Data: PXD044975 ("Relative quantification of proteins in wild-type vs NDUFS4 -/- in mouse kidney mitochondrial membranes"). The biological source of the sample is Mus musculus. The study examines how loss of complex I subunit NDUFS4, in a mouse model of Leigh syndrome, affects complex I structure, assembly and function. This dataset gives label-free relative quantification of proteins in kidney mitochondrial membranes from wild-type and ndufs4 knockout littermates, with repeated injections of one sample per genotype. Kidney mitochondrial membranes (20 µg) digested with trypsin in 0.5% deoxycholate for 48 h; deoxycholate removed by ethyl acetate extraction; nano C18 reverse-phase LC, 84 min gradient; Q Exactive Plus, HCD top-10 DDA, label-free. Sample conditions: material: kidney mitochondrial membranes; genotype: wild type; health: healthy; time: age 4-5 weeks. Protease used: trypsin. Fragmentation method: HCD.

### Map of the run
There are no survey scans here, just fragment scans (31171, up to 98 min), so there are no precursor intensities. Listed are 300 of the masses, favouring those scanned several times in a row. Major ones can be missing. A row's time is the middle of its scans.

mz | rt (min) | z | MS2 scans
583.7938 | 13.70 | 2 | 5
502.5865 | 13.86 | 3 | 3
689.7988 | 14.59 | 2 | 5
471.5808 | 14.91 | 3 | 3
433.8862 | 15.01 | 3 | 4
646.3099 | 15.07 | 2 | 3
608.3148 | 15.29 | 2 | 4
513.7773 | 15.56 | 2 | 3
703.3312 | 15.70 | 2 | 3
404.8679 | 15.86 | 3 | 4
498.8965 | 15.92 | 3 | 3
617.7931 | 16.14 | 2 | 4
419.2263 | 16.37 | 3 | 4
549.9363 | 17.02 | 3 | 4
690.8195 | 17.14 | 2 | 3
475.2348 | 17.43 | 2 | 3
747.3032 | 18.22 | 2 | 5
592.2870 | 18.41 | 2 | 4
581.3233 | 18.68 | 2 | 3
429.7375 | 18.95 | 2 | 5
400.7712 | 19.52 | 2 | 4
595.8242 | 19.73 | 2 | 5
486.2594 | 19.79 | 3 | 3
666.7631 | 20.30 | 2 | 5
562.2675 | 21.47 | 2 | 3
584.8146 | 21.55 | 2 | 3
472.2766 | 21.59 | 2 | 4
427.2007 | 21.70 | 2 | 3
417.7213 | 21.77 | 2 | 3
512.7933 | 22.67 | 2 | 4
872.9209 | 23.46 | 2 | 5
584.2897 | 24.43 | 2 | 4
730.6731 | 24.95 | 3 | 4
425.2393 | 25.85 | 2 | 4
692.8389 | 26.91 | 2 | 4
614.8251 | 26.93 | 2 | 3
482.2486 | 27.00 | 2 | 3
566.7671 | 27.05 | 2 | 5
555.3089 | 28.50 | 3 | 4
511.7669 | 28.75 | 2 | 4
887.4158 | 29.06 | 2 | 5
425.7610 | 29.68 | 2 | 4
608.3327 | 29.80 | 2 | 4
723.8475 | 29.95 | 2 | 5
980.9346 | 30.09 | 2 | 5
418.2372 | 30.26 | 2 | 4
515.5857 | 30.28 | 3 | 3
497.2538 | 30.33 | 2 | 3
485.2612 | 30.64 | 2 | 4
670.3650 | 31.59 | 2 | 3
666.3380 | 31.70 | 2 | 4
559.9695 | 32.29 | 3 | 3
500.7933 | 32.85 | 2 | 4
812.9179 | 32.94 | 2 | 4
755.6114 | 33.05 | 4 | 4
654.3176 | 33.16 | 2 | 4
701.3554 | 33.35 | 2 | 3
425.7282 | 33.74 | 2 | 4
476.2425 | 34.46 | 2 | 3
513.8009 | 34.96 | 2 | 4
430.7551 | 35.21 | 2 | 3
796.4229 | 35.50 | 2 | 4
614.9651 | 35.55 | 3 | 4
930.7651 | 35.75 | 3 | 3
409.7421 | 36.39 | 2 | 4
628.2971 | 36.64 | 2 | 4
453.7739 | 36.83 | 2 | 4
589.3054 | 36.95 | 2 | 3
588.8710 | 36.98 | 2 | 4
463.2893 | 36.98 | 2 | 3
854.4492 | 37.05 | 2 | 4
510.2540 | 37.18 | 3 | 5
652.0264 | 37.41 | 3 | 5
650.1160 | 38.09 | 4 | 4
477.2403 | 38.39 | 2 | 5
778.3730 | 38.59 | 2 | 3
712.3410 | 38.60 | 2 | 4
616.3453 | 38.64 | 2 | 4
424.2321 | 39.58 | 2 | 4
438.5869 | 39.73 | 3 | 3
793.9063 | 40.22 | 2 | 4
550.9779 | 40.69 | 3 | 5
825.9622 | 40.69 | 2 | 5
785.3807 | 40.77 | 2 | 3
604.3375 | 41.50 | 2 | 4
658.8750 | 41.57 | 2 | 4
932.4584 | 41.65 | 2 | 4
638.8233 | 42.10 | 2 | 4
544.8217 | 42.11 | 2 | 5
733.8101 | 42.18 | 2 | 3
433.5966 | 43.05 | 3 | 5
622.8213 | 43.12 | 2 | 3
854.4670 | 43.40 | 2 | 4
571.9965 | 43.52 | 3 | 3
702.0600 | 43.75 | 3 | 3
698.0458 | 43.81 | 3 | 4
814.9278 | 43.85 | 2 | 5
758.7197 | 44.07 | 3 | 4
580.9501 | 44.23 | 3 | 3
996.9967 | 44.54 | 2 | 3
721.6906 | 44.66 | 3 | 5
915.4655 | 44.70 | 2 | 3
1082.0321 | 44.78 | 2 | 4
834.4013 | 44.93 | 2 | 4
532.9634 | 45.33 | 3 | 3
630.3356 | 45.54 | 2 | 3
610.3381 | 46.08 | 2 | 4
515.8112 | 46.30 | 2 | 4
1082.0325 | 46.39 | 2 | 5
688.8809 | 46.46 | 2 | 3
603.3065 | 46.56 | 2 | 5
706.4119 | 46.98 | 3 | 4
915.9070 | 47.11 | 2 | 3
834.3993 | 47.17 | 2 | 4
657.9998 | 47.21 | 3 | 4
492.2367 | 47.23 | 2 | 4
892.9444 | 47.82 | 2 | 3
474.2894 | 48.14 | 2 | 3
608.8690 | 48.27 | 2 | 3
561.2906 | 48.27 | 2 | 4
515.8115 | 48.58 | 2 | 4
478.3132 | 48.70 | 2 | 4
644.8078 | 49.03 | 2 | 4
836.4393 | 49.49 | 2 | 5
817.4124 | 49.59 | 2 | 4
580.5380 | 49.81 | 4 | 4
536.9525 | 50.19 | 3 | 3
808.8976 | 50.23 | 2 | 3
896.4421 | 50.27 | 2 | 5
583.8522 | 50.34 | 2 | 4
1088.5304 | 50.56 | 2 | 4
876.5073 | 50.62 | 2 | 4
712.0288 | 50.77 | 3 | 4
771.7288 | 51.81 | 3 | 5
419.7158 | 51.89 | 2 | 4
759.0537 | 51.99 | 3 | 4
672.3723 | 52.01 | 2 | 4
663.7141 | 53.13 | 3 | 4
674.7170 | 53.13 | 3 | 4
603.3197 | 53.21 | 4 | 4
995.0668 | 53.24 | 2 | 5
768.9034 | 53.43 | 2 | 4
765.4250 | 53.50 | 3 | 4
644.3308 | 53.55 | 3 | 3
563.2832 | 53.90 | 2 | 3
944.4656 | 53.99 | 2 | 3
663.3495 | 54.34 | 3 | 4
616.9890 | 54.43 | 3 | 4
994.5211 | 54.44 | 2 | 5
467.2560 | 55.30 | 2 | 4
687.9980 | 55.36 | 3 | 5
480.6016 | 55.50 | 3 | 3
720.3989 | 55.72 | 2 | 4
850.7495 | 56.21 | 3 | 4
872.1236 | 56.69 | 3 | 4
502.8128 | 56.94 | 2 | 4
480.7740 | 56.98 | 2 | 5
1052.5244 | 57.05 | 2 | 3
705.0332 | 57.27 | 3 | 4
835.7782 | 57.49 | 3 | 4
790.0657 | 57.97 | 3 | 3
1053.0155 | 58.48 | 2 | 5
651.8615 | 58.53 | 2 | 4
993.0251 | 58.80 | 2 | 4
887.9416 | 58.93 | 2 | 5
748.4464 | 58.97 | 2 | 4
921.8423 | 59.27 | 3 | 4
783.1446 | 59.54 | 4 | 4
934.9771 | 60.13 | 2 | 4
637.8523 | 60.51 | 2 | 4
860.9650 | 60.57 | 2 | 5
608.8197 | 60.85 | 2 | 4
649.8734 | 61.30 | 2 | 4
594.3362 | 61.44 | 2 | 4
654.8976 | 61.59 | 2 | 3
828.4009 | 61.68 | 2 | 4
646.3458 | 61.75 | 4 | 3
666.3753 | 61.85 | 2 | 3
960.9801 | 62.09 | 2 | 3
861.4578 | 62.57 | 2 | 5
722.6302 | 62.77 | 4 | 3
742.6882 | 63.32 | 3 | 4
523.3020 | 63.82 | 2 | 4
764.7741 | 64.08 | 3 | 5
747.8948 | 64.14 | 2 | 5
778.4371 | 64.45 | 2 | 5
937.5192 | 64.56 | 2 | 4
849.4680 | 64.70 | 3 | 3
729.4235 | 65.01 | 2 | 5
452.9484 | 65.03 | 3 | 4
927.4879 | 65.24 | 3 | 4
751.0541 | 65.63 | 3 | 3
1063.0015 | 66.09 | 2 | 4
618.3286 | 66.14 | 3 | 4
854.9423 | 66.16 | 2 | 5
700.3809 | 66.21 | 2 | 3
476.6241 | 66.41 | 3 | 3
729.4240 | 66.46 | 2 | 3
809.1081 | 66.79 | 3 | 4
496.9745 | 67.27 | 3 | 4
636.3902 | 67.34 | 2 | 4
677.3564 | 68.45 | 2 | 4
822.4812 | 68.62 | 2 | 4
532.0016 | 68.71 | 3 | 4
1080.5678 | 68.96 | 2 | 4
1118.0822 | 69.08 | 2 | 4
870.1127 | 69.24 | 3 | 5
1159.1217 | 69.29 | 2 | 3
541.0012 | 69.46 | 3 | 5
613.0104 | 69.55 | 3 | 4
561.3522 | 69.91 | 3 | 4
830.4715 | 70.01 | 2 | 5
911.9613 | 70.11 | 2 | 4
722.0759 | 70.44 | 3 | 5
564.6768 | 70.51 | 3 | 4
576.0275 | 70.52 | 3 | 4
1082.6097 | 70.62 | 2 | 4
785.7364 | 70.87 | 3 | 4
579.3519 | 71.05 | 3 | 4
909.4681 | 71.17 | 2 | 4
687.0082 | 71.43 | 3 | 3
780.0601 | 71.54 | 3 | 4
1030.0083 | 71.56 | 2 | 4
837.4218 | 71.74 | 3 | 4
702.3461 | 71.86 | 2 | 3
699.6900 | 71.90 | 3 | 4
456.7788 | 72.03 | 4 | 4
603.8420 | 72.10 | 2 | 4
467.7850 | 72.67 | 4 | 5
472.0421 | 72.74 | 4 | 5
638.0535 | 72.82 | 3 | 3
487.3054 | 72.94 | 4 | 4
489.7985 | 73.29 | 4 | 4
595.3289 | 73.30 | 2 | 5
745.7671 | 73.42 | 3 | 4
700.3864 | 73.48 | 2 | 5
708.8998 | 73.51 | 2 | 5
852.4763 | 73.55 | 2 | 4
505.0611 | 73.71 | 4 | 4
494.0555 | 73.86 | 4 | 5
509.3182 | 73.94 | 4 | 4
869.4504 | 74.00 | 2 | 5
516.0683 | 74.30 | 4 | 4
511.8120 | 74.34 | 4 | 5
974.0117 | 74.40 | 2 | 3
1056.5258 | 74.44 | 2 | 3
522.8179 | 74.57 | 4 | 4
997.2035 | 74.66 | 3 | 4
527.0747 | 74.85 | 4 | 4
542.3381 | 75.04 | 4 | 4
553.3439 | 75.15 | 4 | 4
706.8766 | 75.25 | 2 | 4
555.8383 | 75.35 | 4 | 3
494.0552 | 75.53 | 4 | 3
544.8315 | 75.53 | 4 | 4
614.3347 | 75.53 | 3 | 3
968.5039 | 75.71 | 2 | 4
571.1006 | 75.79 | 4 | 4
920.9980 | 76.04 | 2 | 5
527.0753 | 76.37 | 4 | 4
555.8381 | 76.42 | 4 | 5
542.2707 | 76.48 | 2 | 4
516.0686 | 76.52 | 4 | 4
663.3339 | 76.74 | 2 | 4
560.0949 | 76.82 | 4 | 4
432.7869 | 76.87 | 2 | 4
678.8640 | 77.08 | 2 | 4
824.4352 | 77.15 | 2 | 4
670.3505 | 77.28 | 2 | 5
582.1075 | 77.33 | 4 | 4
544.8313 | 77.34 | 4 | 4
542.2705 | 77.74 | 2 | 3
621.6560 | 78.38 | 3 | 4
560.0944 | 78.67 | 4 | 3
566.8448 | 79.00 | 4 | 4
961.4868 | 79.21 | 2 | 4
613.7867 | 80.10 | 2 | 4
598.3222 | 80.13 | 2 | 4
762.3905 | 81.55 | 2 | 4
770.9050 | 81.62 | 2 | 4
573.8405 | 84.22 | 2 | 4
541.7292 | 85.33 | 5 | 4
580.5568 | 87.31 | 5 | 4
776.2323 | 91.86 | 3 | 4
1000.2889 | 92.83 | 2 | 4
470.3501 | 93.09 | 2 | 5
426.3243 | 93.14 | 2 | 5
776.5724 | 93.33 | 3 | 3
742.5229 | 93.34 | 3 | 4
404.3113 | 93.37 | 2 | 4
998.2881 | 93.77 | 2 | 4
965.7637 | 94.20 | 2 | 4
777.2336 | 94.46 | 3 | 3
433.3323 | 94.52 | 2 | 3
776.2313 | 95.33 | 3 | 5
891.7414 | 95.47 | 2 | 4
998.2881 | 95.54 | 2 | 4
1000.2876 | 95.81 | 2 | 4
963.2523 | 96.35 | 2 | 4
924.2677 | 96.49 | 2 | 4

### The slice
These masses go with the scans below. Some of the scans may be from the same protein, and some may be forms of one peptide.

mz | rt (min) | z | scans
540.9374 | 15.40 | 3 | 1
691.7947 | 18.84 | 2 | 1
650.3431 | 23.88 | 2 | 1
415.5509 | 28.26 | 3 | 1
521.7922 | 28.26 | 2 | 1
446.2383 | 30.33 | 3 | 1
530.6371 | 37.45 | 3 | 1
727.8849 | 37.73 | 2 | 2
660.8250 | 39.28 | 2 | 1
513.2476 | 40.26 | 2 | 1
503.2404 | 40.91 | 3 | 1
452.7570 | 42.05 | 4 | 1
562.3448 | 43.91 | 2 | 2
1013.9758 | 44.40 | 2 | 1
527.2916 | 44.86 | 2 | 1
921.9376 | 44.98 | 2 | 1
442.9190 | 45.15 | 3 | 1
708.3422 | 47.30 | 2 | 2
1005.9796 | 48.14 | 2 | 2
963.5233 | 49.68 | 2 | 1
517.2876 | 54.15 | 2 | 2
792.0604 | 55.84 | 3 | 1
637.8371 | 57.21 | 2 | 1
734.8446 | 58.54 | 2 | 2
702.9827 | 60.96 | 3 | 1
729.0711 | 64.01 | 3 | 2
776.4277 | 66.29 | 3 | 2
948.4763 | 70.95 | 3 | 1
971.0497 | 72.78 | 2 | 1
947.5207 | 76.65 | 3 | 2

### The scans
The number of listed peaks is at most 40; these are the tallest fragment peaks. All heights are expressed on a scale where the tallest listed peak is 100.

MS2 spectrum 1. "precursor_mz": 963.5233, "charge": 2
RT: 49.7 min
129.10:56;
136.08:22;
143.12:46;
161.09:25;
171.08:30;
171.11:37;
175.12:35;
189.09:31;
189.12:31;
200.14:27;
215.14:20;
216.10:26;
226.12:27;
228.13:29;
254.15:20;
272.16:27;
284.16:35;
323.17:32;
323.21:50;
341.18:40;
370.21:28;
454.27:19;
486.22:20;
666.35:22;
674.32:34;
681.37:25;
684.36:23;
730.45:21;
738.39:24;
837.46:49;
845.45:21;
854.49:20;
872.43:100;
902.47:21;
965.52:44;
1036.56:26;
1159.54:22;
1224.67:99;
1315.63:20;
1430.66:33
Proposed sequence: GLTSLTEPPKGPGFGVQAGL
Estimated probability: 0.90
Source protein: NADH dehydrogenase [ubiquinone] flavoprotein 2, mitochondrial (Ndufv2, Q9D6J6)
Peak assignments: y2 +GL 189.12, y9 845.45, y10 +G 902.47, y13 +PPK 1224.67, b2 +GL 171.11, b3 +T 272.16, y4-18 370.21, b3-18 254.15, b4-18 341.18, b5-18 454.27, b7-18 684.36, a2 143.12, PPK internal 323.21

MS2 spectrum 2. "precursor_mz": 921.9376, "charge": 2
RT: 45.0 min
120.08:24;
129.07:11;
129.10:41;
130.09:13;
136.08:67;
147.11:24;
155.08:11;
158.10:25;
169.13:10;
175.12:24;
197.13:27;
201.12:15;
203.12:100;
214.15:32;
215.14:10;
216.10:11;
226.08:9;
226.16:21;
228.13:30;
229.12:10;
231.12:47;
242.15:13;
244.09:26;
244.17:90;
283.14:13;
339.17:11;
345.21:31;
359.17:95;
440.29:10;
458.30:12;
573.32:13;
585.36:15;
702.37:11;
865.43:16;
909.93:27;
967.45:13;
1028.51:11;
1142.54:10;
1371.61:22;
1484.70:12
Proposed sequence: MVQINDNYYEDLTPK
Estimated probability: 0.90
Source protein: NADH dehydrogenase [ubiquinone] flavoprotein 2, mitochondrial (Ndufv2, Q9D6J6)
Peak assignments: y1 +K 147.11, y2 +P 244.17, y3 +T 345.21, y4 +L 458.30, y5 +D 573.32, y6 +E 702.37, y7 +Y 865.43, y9 +NY 1142.54, y11 +ND 1371.61, y12 +I 1484.70, b2 +MV 231.12, b3 +Q 359.17, y1-18 129.10, y1-17 130.09, y2-18 226.16, a2 203.12, LT-18 internal 197.13, DL-28 internal 201.12, QI-28 internal 214.15, LT internal 215.14, VQ internal 228.13, DL internal 229.12, QI internal 242.15, immonium Y 136.08

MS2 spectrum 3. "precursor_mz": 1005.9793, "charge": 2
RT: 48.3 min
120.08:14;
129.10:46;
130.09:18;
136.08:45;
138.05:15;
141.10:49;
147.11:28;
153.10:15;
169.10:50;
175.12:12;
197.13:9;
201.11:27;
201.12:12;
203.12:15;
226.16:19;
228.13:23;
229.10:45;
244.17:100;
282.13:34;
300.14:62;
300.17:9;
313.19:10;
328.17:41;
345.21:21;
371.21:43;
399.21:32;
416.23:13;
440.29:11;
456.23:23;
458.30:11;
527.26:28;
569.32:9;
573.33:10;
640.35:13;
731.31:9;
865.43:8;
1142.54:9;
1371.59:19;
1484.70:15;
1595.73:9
Relative to scan 2, this peptide measures about 168.08 Da heavier. Shared peaks include that scan's y1, y2, y3, y4, y5, y7, y9 and y11. Shifted by that mass: that scan's b2 to 399.21 (b4 here), b3 to 527.26 (b5 here).
Proposed sequence: APMVQINDNYYEDLTPK
Estimated probability: 0.99
Source protein: NADH dehydrogenase [ubiquinone] flavoprotein 2, mitochondrial (Ndufv2, Q9D6J6)
Peak assignments: y1 +K 147.11, y2 +P 244.17, y3 +T 345.21, y4 +L 458.30, y5 +D 573.33, y7 +YE 865.43, y9 +NY 1142.54, y11 +ND 1371.59, b2 +AP 169.10, b3 +M 300.14, b4 +V 399.21, b5 +Q 527.26, b6 +I 640.35, y1-18 129.10, y1-17 130.09, y2-18 226.16, y4-18 440.29, y13-17 1595.73, b3-18 282.13, a2 141.10, a4 371.21, PM-28 internal 201.11, VQ internal 228.13, PM internal 229.10, PMV internal 328.17, PMVQ internal 456.23, PMVQI internal 569.32, immonium Y 136.08

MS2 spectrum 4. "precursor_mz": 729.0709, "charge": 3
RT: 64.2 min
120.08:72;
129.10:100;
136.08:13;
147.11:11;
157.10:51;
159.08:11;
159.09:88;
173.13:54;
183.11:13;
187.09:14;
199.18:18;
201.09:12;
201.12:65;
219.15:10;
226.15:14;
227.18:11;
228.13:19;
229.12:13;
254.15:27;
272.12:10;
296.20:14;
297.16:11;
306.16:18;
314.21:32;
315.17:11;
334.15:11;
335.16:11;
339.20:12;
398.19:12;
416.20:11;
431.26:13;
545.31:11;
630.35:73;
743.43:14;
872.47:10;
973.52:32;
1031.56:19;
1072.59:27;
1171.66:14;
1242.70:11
Proposed sequence: GVASLLTTAEAVVTEIPKEEK
Estimated probability: 0.99
Source protein: 60 kDa heat shock protein, mitochondrial (Hspd1, P63038)
Peak assignments: y1 +K 147.11, y5 630.35, y7 +EI 872.47, y8 +T 973.52, y9 +V 1072.59, y10 +V 1171.66, y11 +A 1242.70, b2 +GV 157.10, b3 +A 228.13, b4 +S 315.17, b8 743.43, b4-18 297.16, a2 129.10, AEA internal 272.12, SLL-18 internal 296.20, SLL internal 314.21

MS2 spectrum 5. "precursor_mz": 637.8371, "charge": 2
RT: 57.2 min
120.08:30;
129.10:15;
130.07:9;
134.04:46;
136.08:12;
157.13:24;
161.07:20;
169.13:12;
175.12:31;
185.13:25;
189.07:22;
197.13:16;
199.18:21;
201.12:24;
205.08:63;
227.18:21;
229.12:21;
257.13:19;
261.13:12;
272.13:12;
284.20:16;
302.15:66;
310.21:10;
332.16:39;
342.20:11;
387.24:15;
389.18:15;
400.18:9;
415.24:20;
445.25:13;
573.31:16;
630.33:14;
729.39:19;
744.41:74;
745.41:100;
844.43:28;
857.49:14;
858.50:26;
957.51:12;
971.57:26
Proposed sequence: ALM(+15.99)LQGVDLLAD
Estimated probability: 0.99
Source protein: 60 kDa heat shock protein, mitochondrial (Hspd1, P63038)
Peak assignments: y1 +D 134.04, y2 +A 205.08, b2 +AL 185.13, b3 +M(+15.99) 332.16, b4 +L 445.25, b5 +Q 573.31, b6 +G 630.33, b7 +V 729.39, b8 +D 844.43, b9 +L 957.51, a2 157.13, GVD internal 272.13, DLL internal 342.20, M(+15.99)LQ internal 389.18, QGVD internal 400.18

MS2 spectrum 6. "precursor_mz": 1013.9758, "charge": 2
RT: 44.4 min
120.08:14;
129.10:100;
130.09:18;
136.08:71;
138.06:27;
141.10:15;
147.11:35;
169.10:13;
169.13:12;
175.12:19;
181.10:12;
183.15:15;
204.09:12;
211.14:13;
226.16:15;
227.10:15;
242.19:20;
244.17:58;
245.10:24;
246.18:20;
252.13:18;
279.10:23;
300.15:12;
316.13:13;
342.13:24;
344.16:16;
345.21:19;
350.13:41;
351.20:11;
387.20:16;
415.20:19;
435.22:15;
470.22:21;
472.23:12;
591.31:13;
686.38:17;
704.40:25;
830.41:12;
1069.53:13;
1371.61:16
Compared with scan 3, the neutral mass is about 15.99 Da heavier. The peaks in common include that scan's b2, y1, y2, y3 and y11. Moved by the same mass: that scan's b3 to 316.13, b4 to 415.20.
Proposed sequence: APM(+15.99)VQINDNYYEDLTPK
Estimated probability: 0.90
Source protein: NADH dehydrogenase [ubiquinone] flavoprotein 2, mitochondrial (Ndufv2, Q9D6J6)
Peak assignments: y1 +K 147.11, y2 +P 244.17, y3 +T 345.21, y11 1371.61, b2 +AP 169.10, b3 +M(+15.99) 316.13, b4 +V 415.20, y1-18 129.10, y1-17 130.09, y2-18 226.16, b3-64 252.13, b4-64 351.20, a2 141.10, a4 387.20, PM(+15.99)V internal 344.16, immonium Y 136.08

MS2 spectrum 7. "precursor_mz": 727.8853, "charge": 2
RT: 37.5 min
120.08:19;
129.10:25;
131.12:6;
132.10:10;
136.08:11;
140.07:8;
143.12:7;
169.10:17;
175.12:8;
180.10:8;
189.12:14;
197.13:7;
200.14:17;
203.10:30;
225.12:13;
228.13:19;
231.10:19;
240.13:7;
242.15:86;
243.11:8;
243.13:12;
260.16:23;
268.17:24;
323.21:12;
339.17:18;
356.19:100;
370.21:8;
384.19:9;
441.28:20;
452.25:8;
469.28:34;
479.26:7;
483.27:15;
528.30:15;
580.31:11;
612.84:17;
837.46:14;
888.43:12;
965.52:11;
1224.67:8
Proposed sequence: TEPPKGPGFGVQAGL
Estimated probability: 0.80
Source protein: NADH dehydrogenase [ubiquinone] flavoprotein 2, mitochondrial (Ndufv2, Q9D6J6), if the peptide is right
Peak assignments: y1 +L 132.10, y2 +G 189.12, y3 +A 260.16, y13 1224.67, y13^2+ 612.84, b2 +TE 231.10, y3-18 242.15, y4-18 370.21, a2 203.10, immonium F 120.08

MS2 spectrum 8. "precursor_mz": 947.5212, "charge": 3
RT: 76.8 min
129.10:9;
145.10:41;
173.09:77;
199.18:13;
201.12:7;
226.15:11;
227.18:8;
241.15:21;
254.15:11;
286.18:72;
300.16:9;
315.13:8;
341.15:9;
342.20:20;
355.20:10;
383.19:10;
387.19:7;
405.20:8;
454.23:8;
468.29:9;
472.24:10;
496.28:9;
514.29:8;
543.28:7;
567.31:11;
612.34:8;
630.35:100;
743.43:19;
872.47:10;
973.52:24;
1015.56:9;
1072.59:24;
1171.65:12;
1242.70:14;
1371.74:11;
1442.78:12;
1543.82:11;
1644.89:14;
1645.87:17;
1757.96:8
Against scan 4, the neutral mass is about 655.35 Da heavier. The peaks in common include scan 4's y5, y7, y8, y9, y10 and y11.
Proposed sequence: TALLDAAGVASLLTTAEAVVTEIPKEEK
Estimated probability: 0.99
Source protein: 60 kDa heat shock protein, mitochondrial (Hspd1, P63038)
Peak assignments: y3 +EEK 405.20, y5 +PK 630.35, y6 +I 743.43, y7 +E 872.47, y8 +T 973.52, y9 +V 1072.59, y10 +V 1171.65, y11 +A 1242.70, y12 +E 1371.74, y13 +A 1442.78, y14 +T 1543.82, y15 +T 1644.89, y16 +L 1757.96, b2 +TA 173.09, b3 +L 286.18, b5 +LD 514.29, y1-18 129.10, y3-18 387.19, y5-18 612.34, b5-18 496.28, b6-18 567.31, a2 145.10, LL-28 internal 199.18, SL internal 201.12, PK internal 226.15, LL internal 227.18, LDA internal 300.16, DAAG internal 315.13, LLD internal 342.20, PKE internal 355.20, EIPK internal 468.29

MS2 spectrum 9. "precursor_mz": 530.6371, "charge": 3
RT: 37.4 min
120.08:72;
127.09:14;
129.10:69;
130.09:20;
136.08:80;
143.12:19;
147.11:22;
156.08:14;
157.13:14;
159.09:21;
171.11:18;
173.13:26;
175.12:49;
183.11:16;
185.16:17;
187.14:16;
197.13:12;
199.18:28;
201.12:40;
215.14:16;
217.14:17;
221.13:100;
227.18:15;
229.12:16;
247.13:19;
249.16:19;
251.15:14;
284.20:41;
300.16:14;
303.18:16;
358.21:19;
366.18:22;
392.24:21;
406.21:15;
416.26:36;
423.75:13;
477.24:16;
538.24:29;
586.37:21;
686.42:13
Proposed sequence: DIHIIGDINIKPNK
Estimated probability: 0.35
Source protein: Solute carrier family 12 member 1 (Slc12a1, P55014), if the peptide is right
Peak assignments: y1 +K 147.11, y3 +PN 358.21, b2 +DI 229.12, b3 +H 366.18, y1-18 129.10, y1-17 130.09, a2 201.12

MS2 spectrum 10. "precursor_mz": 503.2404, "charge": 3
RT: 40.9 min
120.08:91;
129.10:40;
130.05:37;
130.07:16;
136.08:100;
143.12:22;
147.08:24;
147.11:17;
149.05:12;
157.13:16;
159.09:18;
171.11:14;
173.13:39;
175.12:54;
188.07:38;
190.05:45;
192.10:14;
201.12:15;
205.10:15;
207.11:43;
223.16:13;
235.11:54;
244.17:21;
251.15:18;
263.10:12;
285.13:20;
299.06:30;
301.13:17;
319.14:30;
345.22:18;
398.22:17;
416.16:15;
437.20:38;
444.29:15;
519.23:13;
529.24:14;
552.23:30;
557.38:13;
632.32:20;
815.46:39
Proposed sequence: LDYHISVQN(+0.98)MMR
Estimated probability: 0.55
Source protein: ATP synthase peripheral stalk subunit b, mitochondrial (Atp5pb, Q9CQQ7), if the peptide is right
Peak assignments: y1 +R 175.12, y3 +MM 437.20, y4 +N(+0.98) 552.23, b4 529.24, a2 201.12, DYH internal 416.16, immonium Y 136.08

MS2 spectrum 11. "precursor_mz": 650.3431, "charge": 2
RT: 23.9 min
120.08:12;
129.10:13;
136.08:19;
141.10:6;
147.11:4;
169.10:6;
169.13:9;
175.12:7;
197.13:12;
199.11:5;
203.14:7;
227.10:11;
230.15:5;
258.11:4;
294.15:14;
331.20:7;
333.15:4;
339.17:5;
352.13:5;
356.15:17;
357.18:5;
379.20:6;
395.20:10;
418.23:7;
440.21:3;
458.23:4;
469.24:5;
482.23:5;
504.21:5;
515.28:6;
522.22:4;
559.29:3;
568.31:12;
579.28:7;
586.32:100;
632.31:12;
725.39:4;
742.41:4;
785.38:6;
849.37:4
Proposed sequence: QSKPVTTPEEIA
Estimated probability: 0.30
Source protein: 60 kDa heat shock protein, mitochondrial (Hspd1, P63038), if the peptide is right
Peak assignments: y2 +IA 203.14, y11^2+ 586.32, b7 742.41, b7-17 725.39, PEE internal 356.15

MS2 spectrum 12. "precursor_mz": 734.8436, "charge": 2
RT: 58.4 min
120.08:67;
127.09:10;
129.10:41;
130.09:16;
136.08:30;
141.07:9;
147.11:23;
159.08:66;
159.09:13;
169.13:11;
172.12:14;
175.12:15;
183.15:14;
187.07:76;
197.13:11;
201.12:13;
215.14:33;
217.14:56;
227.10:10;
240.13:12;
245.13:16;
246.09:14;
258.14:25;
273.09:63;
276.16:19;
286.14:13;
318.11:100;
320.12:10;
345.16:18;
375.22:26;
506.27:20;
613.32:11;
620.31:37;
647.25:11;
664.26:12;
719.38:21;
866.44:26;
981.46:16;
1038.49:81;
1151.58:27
Proposed sequence: DAMLGDFVNMVEK
Estimated probability: 0.99
Source protein: 60 kDa heat shock protein, mitochondrial (Hspd1, P63038)
Peak assignments: y1 +K 147.11, y2 +E 276.16, y3 +V 375.22, y4 +M 506.27, y5 +N 620.31, y6 +V 719.38, y7 +F 866.44, y8 +D 981.46, y9 +G 1038.49, y10 +L 1151.58, b2 +DA 187.07, b3 +M 318.11, y1-18 129.10, y1-17 130.09, y2-18 258.14, a2 159.08, ML-28 internal 217.14, ML internal 245.13, NM internal 246.09, LGD internal 286.14, GDF internal 320.12, VNM internal 345.16, immonium F 120.08

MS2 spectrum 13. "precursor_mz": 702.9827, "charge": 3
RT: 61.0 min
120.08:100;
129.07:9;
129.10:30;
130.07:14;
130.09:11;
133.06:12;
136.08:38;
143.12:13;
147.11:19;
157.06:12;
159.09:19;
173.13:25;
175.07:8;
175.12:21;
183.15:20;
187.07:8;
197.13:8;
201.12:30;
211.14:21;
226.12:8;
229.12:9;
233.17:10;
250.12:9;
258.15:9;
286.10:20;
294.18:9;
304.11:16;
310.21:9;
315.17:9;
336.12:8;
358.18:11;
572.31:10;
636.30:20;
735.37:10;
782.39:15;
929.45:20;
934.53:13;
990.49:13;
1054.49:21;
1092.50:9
Proposed sequence: SSEVGYDAMLGDFVNM(+15.99)VEK
Estimated probability: 0.90
Source protein: 60 kDa heat shock protein, mitochondrial (Hspd1, P63038)
Peak assignments: y1 +K 147.11, y5 636.30, y6 +V 735.37, y9 +GDF 1054.49, b2 +SS 175.07, b3 +E 304.11, y1-18 129.10, y1-17 130.09, y2-18 258.15, y5-64 572.31, y9-64 990.49, b2-18 157.06, b3-18 286.10, DA internal 187.07, EV-28 internal 201.12, EV internal 229.12, GYD internal 336.12, immonium F 120.08, immonium Y 136.08

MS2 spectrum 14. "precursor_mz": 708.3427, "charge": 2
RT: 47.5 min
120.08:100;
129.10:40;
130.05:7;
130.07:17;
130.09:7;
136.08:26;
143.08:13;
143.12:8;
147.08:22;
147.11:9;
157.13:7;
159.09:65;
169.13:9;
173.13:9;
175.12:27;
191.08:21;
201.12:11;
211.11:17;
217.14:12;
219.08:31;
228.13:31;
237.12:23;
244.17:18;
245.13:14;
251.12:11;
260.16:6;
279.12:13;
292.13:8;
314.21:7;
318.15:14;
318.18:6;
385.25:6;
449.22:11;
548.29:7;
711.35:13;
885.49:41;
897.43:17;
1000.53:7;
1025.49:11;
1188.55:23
Proposed sequence: VQYQWYLMER
Estimated probability: 0.99
Source protein: NADH dehydrogenase [ubiquinone] 1 alpha subcomplex subunit 1 (Ndufa1, O35683)
Peak assignments: y1 +R 175.12, y4 +LME 548.29, y5 +Y 711.35, y6 +W 897.43, y6^2+ 449.22, y7 +Q 1025.49, y8 +Y 1188.55, b2 +VQ 228.13, b2-17 211.11, immonium Y 136.08, immonium W 159.09

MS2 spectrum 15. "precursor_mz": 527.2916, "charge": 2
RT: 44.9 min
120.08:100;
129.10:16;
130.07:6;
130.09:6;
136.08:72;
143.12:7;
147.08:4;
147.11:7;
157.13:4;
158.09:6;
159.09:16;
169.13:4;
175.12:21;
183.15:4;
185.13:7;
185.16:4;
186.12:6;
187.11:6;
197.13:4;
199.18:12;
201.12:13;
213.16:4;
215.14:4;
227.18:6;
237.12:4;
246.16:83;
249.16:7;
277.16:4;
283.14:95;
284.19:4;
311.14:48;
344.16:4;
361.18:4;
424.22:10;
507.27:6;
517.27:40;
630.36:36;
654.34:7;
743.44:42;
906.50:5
Proposed sequence: FYLLGVDAR
Estimated probability: 0.99
Source protein: Sarcosine dehydrogenase, mitochondrial (Sardh, Q99LB7)
Peak assignments: y1 +R 175.12, y2 +A 246.16, y3 +D 361.18, y5 +GV 517.27, y6 +L 630.36, y7 +L 743.44, y8 +Y 906.50, b2 +FY 311.14, b3 +L 424.22, y1-17 158.09, y3-17 344.16, a2 283.14, LL-28 internal 199.18, LL internal 227.18, YL-28 internal 249.16, YL internal 277.16, immonium F 120.08, immonium Y 136.08

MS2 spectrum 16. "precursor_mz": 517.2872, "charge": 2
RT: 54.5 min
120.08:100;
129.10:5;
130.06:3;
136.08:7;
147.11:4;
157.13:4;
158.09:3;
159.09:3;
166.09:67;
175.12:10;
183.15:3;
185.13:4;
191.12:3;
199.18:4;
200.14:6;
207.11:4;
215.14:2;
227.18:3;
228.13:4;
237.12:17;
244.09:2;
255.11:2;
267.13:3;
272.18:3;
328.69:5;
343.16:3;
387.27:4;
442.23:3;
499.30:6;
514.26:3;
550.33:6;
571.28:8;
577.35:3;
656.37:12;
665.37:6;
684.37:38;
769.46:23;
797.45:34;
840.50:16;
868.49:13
Proposed sequence: DRLEGLLAF
Estimated probability: 0.99
Source protein: Methylglutaconyl-CoA hydratase, mitochondrial (Auh, Q9JLZ3)
Peak assignments: y1 +F 166.09, y2 +A 237.12, b4 514.26, b5 +G 571.28, b6 +L 684.37, b7 +L 797.45, b8 +A 868.49, b2-17 255.11, a6 656.37, a7 769.46, a8 840.50, LA-28 internal 157.13, LA internal 185.13, LL-28 internal 199.18, LL internal 227.18, immonium F 120.08

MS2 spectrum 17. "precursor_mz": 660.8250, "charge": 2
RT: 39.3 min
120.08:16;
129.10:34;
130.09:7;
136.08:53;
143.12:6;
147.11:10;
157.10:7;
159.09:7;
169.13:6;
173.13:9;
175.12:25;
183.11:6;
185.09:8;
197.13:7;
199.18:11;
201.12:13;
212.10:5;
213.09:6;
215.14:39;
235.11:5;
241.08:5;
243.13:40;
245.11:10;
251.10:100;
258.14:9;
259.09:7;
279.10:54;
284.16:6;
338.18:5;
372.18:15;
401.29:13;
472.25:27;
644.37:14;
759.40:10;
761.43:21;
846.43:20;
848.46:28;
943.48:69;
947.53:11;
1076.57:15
Proposed sequence: DYVPSDQDLLR
Estimated probability: 0.99
Source protein: Guanine nucleotide-binding protein G(s) subunit alpha isoforms XLas (Gnas, Q6R0H7)
Peak assignments: y1 +R 175.12, y3 +LL 401.29, y5 +QD 644.37, y6 +D 759.40, y7 +S 846.43, y8 +P 943.48, y8^2+ 472.25, b2 +DY 279.10, a2 251.10, PS-28 internal 157.10, VP-28 internal 169.13, PS internal 185.09, VP internal 197.13, VPS internal 284.16, immonium Y 136.08

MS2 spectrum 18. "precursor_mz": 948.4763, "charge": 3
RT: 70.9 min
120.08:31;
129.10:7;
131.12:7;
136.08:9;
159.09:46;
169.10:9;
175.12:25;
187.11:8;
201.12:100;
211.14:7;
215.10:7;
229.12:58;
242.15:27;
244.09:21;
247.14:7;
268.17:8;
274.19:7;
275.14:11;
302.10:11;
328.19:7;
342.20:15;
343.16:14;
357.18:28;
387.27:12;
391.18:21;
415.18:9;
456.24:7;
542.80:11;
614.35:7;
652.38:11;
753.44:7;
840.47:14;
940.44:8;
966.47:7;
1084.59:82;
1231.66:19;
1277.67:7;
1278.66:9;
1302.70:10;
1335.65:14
Proposed sequence: DILQDVLDADLSNEAFPFSTHQLVR
Estimated probability: 0.99
Source protein: Sarcosine dehydrogenase, mitochondrial (Sardh, Q99LB7)
Peak assignments: y1 +R 175.12, y2 +V 274.19, y3 +L 387.27, y5 +HQ 652.38, y6 +T 753.44, y7 +S 840.47, y9 +PF 1084.59, y9^2+ 542.80, y10 +F 1231.66, y11 +A 1302.70, y17^2+ 966.47, b2 +DI 229.12, b3 +L 342.20, a2 201.12, DV-28 internal 187.11, DV internal 215.10, LQ internal 242.15, QD internal 244.09, DAD internal 302.10, DVL internal 328.19, QDV internal 343.16, LQD internal 357.18, LDAD internal 415.18, LQDV internal 456.24, immonium F 120.08

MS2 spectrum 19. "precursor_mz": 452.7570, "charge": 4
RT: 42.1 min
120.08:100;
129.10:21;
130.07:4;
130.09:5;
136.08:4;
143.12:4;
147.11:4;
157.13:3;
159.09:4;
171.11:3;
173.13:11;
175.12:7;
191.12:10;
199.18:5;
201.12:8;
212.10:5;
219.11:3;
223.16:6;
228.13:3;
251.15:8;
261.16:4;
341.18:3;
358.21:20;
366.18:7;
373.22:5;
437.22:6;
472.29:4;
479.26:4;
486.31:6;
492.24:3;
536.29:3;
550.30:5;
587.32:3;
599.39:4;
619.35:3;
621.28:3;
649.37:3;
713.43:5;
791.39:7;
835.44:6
Proposed sequence: FADIHIIGDINIKPNK
Estimated probability: 0.90
Source protein: Solute carrier family 12 member 1 (Slc12a1, P55014)
Peak assignments: y1 +K 147.11, y2 +N 261.16, y3 +P 358.21, y4 +K 486.31, y5 +I 599.39, y6 +N 713.43, b2 +FA 219.11, y1-18 129.10, y1-17 130.09, y3-17 341.18, a2 191.12, IG-28 internal 143.12, IG internal 171.11, PN internal 212.10, IH-28 internal 223.16, IN internal 228.13, IH internal 251.15, DIH internal 366.18, ADIH internal 437.22, DIHI internal 479.26, immonium F 120.08

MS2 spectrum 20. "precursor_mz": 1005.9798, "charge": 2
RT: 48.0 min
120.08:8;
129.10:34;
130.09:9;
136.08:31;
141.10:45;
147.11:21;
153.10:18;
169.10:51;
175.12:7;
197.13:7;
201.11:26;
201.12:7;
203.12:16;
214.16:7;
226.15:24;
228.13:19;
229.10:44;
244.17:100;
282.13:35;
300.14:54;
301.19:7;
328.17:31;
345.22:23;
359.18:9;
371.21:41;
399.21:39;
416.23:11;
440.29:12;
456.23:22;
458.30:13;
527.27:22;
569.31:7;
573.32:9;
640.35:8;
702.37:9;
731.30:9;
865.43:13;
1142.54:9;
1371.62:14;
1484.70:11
The same precursor as scan 3 and at about the same time. Shared peaks include that scan's y1, y2, y3, y4, y5, y7, y9 and y11.
Proposed sequence: APMVQINDNYYEDLTPK
Estimated probability: 0.99
Source protein: NADH dehydrogenase [ubiquinone] flavoprotein 2, mitochondrial (Ndufv2, Q9D6J6)
Peak assignments: y1 +K 147.11, y2 +P 244.17, y3 +T 345.22, y4 +L 458.30, y5 +D 573.32, y6 +E 702.37, y7 +Y 865.43, y9 +NY 1142.54, y11 +ND 1371.62, y12 +I 1484.70, b2 +AP 169.10, b3 +M 300.14, b4 +V 399.21, b5 +Q 527.27, b6 +I 640.35, y1-18 129.10, y1-17 130.09, y2-18 226.15, y4-18 440.29, b3-18 282.13, a2 141.10, a4 371.21, PM-28 internal 201.11, VQ internal 228.13, PM internal 229.10, PMV internal 328.17, MVQ internal 359.18, PMVQ internal 456.23, PMVQI internal 569.31, immonium Y 136.08

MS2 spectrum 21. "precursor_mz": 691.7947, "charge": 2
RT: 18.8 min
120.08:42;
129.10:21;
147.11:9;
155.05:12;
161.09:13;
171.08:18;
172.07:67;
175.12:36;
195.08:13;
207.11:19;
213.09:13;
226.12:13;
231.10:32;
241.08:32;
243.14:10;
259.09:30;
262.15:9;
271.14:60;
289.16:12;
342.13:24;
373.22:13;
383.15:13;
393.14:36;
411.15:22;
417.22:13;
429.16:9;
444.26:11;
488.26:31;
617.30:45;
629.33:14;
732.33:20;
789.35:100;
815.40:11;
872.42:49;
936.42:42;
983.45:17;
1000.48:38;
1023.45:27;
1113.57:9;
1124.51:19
Proposed sequence: EETSFGDEAQNR
Estimated probability: 0.99
Source protein: Solute carrier family 12 member 1 (Slc12a1, P55014)
Peak assignments: y1 +R 175.12, y2 +N 289.16, y3 +Q 417.22, y4 +A 488.26, y5 +E 617.30, y6 +D 732.33, y7 +G 789.35, y8 +F 936.42, y9 +S 1023.45, y10 +T 1124.51, b2 +EE 259.09, b2-18 241.08, b3-18 342.13, b4-18 429.16, a2 231.10, immonium F 120.08

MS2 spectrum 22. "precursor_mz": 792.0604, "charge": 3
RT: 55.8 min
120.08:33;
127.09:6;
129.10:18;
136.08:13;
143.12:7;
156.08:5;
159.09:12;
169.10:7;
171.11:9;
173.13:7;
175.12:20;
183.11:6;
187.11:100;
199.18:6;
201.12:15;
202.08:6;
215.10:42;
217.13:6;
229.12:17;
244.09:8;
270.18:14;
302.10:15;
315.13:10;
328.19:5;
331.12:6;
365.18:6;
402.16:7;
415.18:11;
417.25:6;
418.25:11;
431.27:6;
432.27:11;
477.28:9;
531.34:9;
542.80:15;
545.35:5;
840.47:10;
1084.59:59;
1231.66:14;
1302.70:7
Compared with scan 18, the neutral mass is about 469.25 Da lighter. Shared peaks include scan 18's y1, y7, y9, y9^2+, y10 and y11.
Proposed sequence: DVLDADLSNEAFPFSTHQLVR
Estimated probability: 0.90
Source protein: Sarcosine dehydrogenase, mitochondrial (Sardh, Q99LB7)
Peak assignments: y1 +R 175.12, y7 840.47, y9 +PF 1084.59, y9^2+ 542.80, y10 +F 1231.66, y11 +A 1302.70, b2 +DV 215.10, b3 +L 328.19, a2 187.11, LS-28 internal 173.13, LS-18 internal 183.11, LS internal 201.12, SN internal 202.08, LD internal 229.12, NE internal 244.09, DAD internal 302.10, NEA internal 315.13, SNE internal 331.12, SNEA internal 402.16, LDAD internal 415.18, immonium F 120.08

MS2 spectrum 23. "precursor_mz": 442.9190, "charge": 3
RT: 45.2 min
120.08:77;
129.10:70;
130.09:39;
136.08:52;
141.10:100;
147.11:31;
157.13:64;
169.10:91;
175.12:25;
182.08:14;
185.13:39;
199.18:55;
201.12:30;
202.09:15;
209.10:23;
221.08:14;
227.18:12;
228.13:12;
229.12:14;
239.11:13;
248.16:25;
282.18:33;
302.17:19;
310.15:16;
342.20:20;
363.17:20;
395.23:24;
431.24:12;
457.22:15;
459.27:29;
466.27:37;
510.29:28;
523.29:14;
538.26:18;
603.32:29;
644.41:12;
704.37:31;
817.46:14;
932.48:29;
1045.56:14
Proposed sequence: PALLDITHAFTK
Estimated probability: 0.99
Source protein: Solute carrier family 12 member 1 (Slc12a1, P55014)
Peak assignments: y1 +K 147.11, y2 +T 248.16, y3 +F 395.23, y4 +A 466.27, y5 +H 603.32, y5^2+ 302.17, y6 +T 704.37, y7 +I 817.46, y8 +D 932.48, y9 +L 1045.56, y9^2+ 523.29, b2 +PA 169.10, b3 +L 282.18, b5 +LD 510.29, b8^2+ +ITH 431.24, y1-18 129.10, y1-17 130.09, a2 141.10, AL-28 internal 157.13, AL internal 185.13, LL-28 internal 199.18, LD-28 internal 201.12, HA internal 209.10, LL internal 227.18, LD internal 229.12, TH internal 239.11, THA internal 310.15, LLD internal 342.20, THAF internal 457.22, immonium F 120.08

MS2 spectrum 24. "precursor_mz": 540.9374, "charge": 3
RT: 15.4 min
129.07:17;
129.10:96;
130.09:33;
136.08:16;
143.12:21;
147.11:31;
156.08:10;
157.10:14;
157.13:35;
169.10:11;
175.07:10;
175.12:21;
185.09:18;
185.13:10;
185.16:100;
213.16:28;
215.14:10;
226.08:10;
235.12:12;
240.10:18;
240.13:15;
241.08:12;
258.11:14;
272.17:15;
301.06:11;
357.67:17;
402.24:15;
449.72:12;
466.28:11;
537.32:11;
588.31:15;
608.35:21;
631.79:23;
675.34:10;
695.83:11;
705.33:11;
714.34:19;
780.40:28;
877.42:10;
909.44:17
Proposed sequence: VLEQNQEGDAAYRK
Estimated probability: 0.99
Source protein: Methylglutaconyl-CoA hydratase, mitochondrial (Auh, Q9JLZ3)
Peak assignments: y1 +K 147.11, y3 +YR 466.28, y4 +A 537.32, y5 +A 608.35, y7 +GD 780.40, y8 +E 909.44, b2 +VL 213.16, y1-18 129.10, y1-17 130.09, y11-17^2+ 631.79, y12-18^2+ 695.83, a2 185.16, EQ-18 internal 240.10, EQ internal 258.11, immonium Y 136.08

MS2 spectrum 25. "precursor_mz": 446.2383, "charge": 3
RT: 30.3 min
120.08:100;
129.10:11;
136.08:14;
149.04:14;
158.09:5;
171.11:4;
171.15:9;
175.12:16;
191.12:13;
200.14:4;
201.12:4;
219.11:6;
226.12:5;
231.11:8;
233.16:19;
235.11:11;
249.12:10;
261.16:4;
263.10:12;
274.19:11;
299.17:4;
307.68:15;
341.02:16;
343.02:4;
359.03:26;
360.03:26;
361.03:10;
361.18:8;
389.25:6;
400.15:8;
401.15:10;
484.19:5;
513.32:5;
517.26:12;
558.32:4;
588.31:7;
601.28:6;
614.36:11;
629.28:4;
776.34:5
Proposed sequence: VVFPHDEPLAGR
Estimated probability: 0.40
Source protein: Sarcosine dehydrogenase, mitochondrial (Sardh, Q99LB7), if the peptide is right
Peak assignments: y1 +R 175.12, y5 513.32, y1-17 158.09, a2 171.15, immonium F 120.08

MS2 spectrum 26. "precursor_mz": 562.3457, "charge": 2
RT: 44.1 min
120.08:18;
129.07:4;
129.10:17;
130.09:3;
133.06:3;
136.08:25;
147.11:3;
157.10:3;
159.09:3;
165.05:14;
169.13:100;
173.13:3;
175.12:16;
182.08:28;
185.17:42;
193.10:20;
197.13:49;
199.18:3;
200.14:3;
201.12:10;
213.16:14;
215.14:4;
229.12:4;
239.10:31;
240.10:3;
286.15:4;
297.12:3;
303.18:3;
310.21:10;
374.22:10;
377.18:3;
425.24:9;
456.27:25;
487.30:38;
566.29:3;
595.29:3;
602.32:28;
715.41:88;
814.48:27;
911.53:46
Proposed sequence: VLPVLDLAQR
Estimated probability: 0.99
Source protein: NADH dehydrogenase [ubiquinone] flavoprotein 2, mitochondrial (Ndufv2, Q9D6J6)
Peak assignments: y1 +R 175.12, y2 +Q 303.18, y3 +A 374.22, y4 +L 487.30, y5 +D 602.32, y6 +L 715.41, y7 +V 814.48, y8 +P 911.53, y8^2+ 456.27, b2 +VL 213.16, b3 +P 310.21, y2-17 286.15, a2 185.17, PV-28 internal 169.13, PV internal 197.13, LD-28 internal 201.12, LD internal 229.12, PVLD internal 425.24

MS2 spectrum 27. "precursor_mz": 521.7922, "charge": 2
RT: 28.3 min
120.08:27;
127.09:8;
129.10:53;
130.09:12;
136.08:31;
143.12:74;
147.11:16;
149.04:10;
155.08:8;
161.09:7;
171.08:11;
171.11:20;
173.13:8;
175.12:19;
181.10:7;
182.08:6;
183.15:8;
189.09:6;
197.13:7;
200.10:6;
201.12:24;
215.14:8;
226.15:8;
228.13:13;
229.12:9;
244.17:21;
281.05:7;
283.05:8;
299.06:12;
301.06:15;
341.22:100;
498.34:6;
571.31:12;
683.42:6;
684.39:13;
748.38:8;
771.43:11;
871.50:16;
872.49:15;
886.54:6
Proposed sequence: GLTSLTEPPK
Estimated probability: 0.99
Source protein: NADH dehydrogenase [ubiquinone] flavoprotein 2, mitochondrial (Ndufv2, Q9D6J6)
Peak assignments: y1 +K 147.11, y2 +P 244.17, y3 +P 341.22, y5 +TE 571.31, y6 +L 684.39, y7 +S 771.43, b2 +GL 171.11, y1-18 129.10, y1-17 130.09, y2-18 226.15, a2 143.12, TS-28 internal 161.09, TS-18 internal 171.08, SL-28 internal 173.13, TS internal 189.09, LT-18 internal 197.13, SL internal 201.12, LT internal 215.14

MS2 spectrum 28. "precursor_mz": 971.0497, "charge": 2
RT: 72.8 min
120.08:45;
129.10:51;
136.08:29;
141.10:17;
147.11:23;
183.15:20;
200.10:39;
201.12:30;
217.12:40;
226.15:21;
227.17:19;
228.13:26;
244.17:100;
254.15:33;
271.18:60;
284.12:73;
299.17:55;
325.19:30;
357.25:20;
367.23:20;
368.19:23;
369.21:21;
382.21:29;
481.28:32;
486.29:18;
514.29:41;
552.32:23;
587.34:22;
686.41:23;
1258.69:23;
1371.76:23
Proposed sequence: AAGVASLLTTAEAVVTEIPK
Estimated probability: 0.99
Source protein: 60 kDa heat shock protein, mitochondrial (Hspd1, P63038)
Peak assignments: y1 +K 147.11, y2 +P 244.17, y3 +I 357.25, y4 +E 486.29, y5 +T 587.34, y6 +V 686.41, y12 1258.69, b3 +AAG 200.10, b4 +V 299.17, y1-18 129.10, y2-18 226.15, b7-18 552.32, a4 271.18, AGV internal 228.13

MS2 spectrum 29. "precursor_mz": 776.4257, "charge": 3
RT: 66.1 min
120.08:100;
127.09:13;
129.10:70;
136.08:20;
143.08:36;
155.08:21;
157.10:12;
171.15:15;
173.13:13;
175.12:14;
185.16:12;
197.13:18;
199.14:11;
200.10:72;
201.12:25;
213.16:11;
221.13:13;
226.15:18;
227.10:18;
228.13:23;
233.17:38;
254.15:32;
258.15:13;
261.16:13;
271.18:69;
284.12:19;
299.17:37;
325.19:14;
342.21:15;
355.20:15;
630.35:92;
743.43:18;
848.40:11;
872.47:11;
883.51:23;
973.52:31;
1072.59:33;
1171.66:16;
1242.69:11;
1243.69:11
Against scan 4, this peptide measures about 142.06 Da heavier. The peaks in common include scan 4's y5, y7, y8, y9, y10 and y11.
Proposed sequence: AAGVASLLTTAEAVVTEIPKEEK
Estimated probability: 0.90
Source protein: 60 kDa heat shock protein, mitochondrial (Hspd1, P63038)
Peak assignments: y5 630.35, y6 +I 743.43, y7 +E 872.47, y8 +T 973.52, y9 +V 1072.59, y10 +V 1171.66, y11 +A 1242.69, b2 +AA 143.08, b3 +G 200.10, b4 +V 299.17, y1-18 129.10, y2-18 258.15, a4 271.18, AGV internal 228.13, PKE internal 355.20, y11 isotope 1243.69

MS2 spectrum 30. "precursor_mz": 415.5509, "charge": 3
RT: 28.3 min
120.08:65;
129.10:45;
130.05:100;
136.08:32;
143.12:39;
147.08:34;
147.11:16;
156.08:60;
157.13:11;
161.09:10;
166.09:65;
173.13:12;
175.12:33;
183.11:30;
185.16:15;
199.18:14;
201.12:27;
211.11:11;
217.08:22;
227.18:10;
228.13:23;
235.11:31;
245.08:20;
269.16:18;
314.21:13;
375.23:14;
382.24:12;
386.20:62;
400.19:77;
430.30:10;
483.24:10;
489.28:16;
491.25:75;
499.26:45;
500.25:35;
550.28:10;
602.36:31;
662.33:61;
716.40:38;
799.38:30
Proposed sequence: NRLDYHISVQ
Estimated probability: 0.99
Source protein: ATP synthase peripheral stalk subunit b, mitochondrial (Atp5pb, Q9CQQ7)
Peak assignments: y1 +Q 147.08, b4 499.26, b5 +Y 662.33, b6 +H 799.38, b6^2+ 400.19, b8^2+ +IS 500.25, y1-17 130.05, y2-18 228.13, b8-18^2+ 491.25, immonium Y 136.08

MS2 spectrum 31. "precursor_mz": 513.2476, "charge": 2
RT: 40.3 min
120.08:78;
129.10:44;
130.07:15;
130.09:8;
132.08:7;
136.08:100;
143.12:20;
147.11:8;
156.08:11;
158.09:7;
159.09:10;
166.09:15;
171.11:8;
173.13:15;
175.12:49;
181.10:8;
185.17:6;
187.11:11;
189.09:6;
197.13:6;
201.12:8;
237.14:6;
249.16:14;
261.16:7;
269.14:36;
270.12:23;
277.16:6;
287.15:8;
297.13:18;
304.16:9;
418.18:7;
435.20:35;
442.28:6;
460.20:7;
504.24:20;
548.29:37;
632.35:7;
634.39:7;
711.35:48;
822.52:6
Relative to scan 14, the neutral mass is about 390.19 Da lighter. The peaks in common include that scan's y1, y4 and y5.
Proposed sequence: QWYLMER
Estimated probability: 0.99
Source protein: NADH dehydrogenase [ubiquinone] 1 alpha subcomplex subunit 1 (Ndufa1, O35683)
Peak assignments: y1 +R 175.12, y2 +E 304.16, y3 +M 435.20, y4 +L 548.29, y5 +Y 711.35, y1-17 158.09, y3-17 418.18, b2-18 297.13, b3-18 460.20, a2 287.15, prec-18^2+ 504.24, YL-28 internal 249.16, YL internal 277.16, immonium Y 136.08, immonium W 159.09

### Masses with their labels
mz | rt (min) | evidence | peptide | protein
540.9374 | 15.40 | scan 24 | VLEQNQEGDAAYRK | Auh
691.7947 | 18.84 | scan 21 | EETSFGDEAQNR | Slc12a1
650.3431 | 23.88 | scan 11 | QSKPVTTPEEIA (only a guess) | Hspd1, if the peptide is right
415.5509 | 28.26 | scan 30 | NRLDYHISVQ | Atp5pb
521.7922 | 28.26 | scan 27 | GLTSLTEPPK | Ndufv2
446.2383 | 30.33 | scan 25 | VVFPHDEPLAGR (only a guess) | Sardh, if the peptide is right
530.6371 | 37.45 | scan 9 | DIHIIGDINIKPNK (only a guess) | Slc12a1, if the peptide is right
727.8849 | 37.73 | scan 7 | TEPPKGPGFGVQAGL (uncertain) | Ndufv2, if the peptide is right
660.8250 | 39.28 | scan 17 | DYVPSDQDLLR | Gnas
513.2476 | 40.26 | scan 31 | QWYLMER | Ndufa1
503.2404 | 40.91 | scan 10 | LDYHISVQN(+0.98)MMR (uncertain) | Atp5pb, if the peptide is right
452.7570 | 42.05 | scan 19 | FADIHIIGDINIKPNK | Slc12a1
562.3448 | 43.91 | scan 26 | VLPVLDLAQR | Ndufv2
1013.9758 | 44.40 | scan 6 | APM(+15.99)VQINDNYYEDLTPK | Ndufv2
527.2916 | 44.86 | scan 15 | FYLLGVDAR | Sardh
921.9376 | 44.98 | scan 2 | MVQINDNYYEDLTPK | Ndufv2
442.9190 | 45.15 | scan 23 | PALLDITHAFTK | Slc12a1
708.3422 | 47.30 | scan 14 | VQYQWYLMER | Ndufa1
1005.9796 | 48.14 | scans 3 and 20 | APMVQINDNYYEDLTPK | Ndufv2
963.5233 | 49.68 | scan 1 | GLTSLTEPPKGPGFGVQAGL | Ndufv2
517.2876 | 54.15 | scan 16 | DRLEGLLAF | Auh
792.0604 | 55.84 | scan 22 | DVLDADLSNEAFPFSTHQLVR | Sardh
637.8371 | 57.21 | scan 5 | ALM(+15.99)LQGVDLLAD | Hspd1
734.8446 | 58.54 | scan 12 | DAMLGDFVNMVEK | Hspd1
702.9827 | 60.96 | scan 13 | SSEVGYDAMLGDFVNM(+15.99)VEK | Hspd1
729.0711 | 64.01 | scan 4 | GVASLLTTAEAVVTEIPKEEK | Hspd1
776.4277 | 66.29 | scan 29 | AAGVASLLTTAEAVVTEIPKEEK | Hspd1
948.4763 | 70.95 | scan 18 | DILQDVLDADLSNEAFPFSTHQLVR | Sardh
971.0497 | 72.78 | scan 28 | AAGVASLLTTAEAVVTEIPK | Hspd1
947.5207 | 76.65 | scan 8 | TALLDAAGVASLLTTAEAVVTEIPKEEK | Hspd1

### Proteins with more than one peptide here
- Scans 1, 2, 3, 6, 20, 26 and 27: 5 peptides of NADH dehydrogenase [ubiquinone] flavoprotein 2, mitochondrial (Ndufv2, Q9D6J6). These scans cover residues 78-87, 182-198 and 229-248 of its 248 residues. Scan 7 may belong here too.
- Scans 4, 5, 8, 12, 13, 28 and 29: 7 peptides of 60 kDa heat shock protein, mitochondrial (Hspd1, P63038). These scans cover residues 38-49, 498-516 and 527-554 of its 573 residues. Scan 11 may belong here too.
- Scans 14 and 31: 2 peptides of NADH dehydrogenase [ubiquinone] 1 alpha subcomplex subunit 1 (Ndufa1, O35683). These scans cover residues 41-50 of its 70 residues.
- Scans 15, 18 and 22: 3 peptides of Sarcosine dehydrogenase, mitochondrial (Sardh, Q99LB7). These scans cover residues 580-588 and 693-717 of its 919 residues. Scan 25 may belong here too.
- Scans 16 and 24: 2 peptides of Methylglutaconyl-CoA hydratase, mitochondrial (Auh, Q9JLZ3). These scans cover residues 232-245 and 295-303 of its 314 residues.
- Scans 19, 21 and 23: 3 peptides of Solute carrier family 12 member 1 (Slc12a1, P55014). These scans cover residues 42-53, 691-702 and 966-981 of its 1095 residues. Scan 9 may belong here too.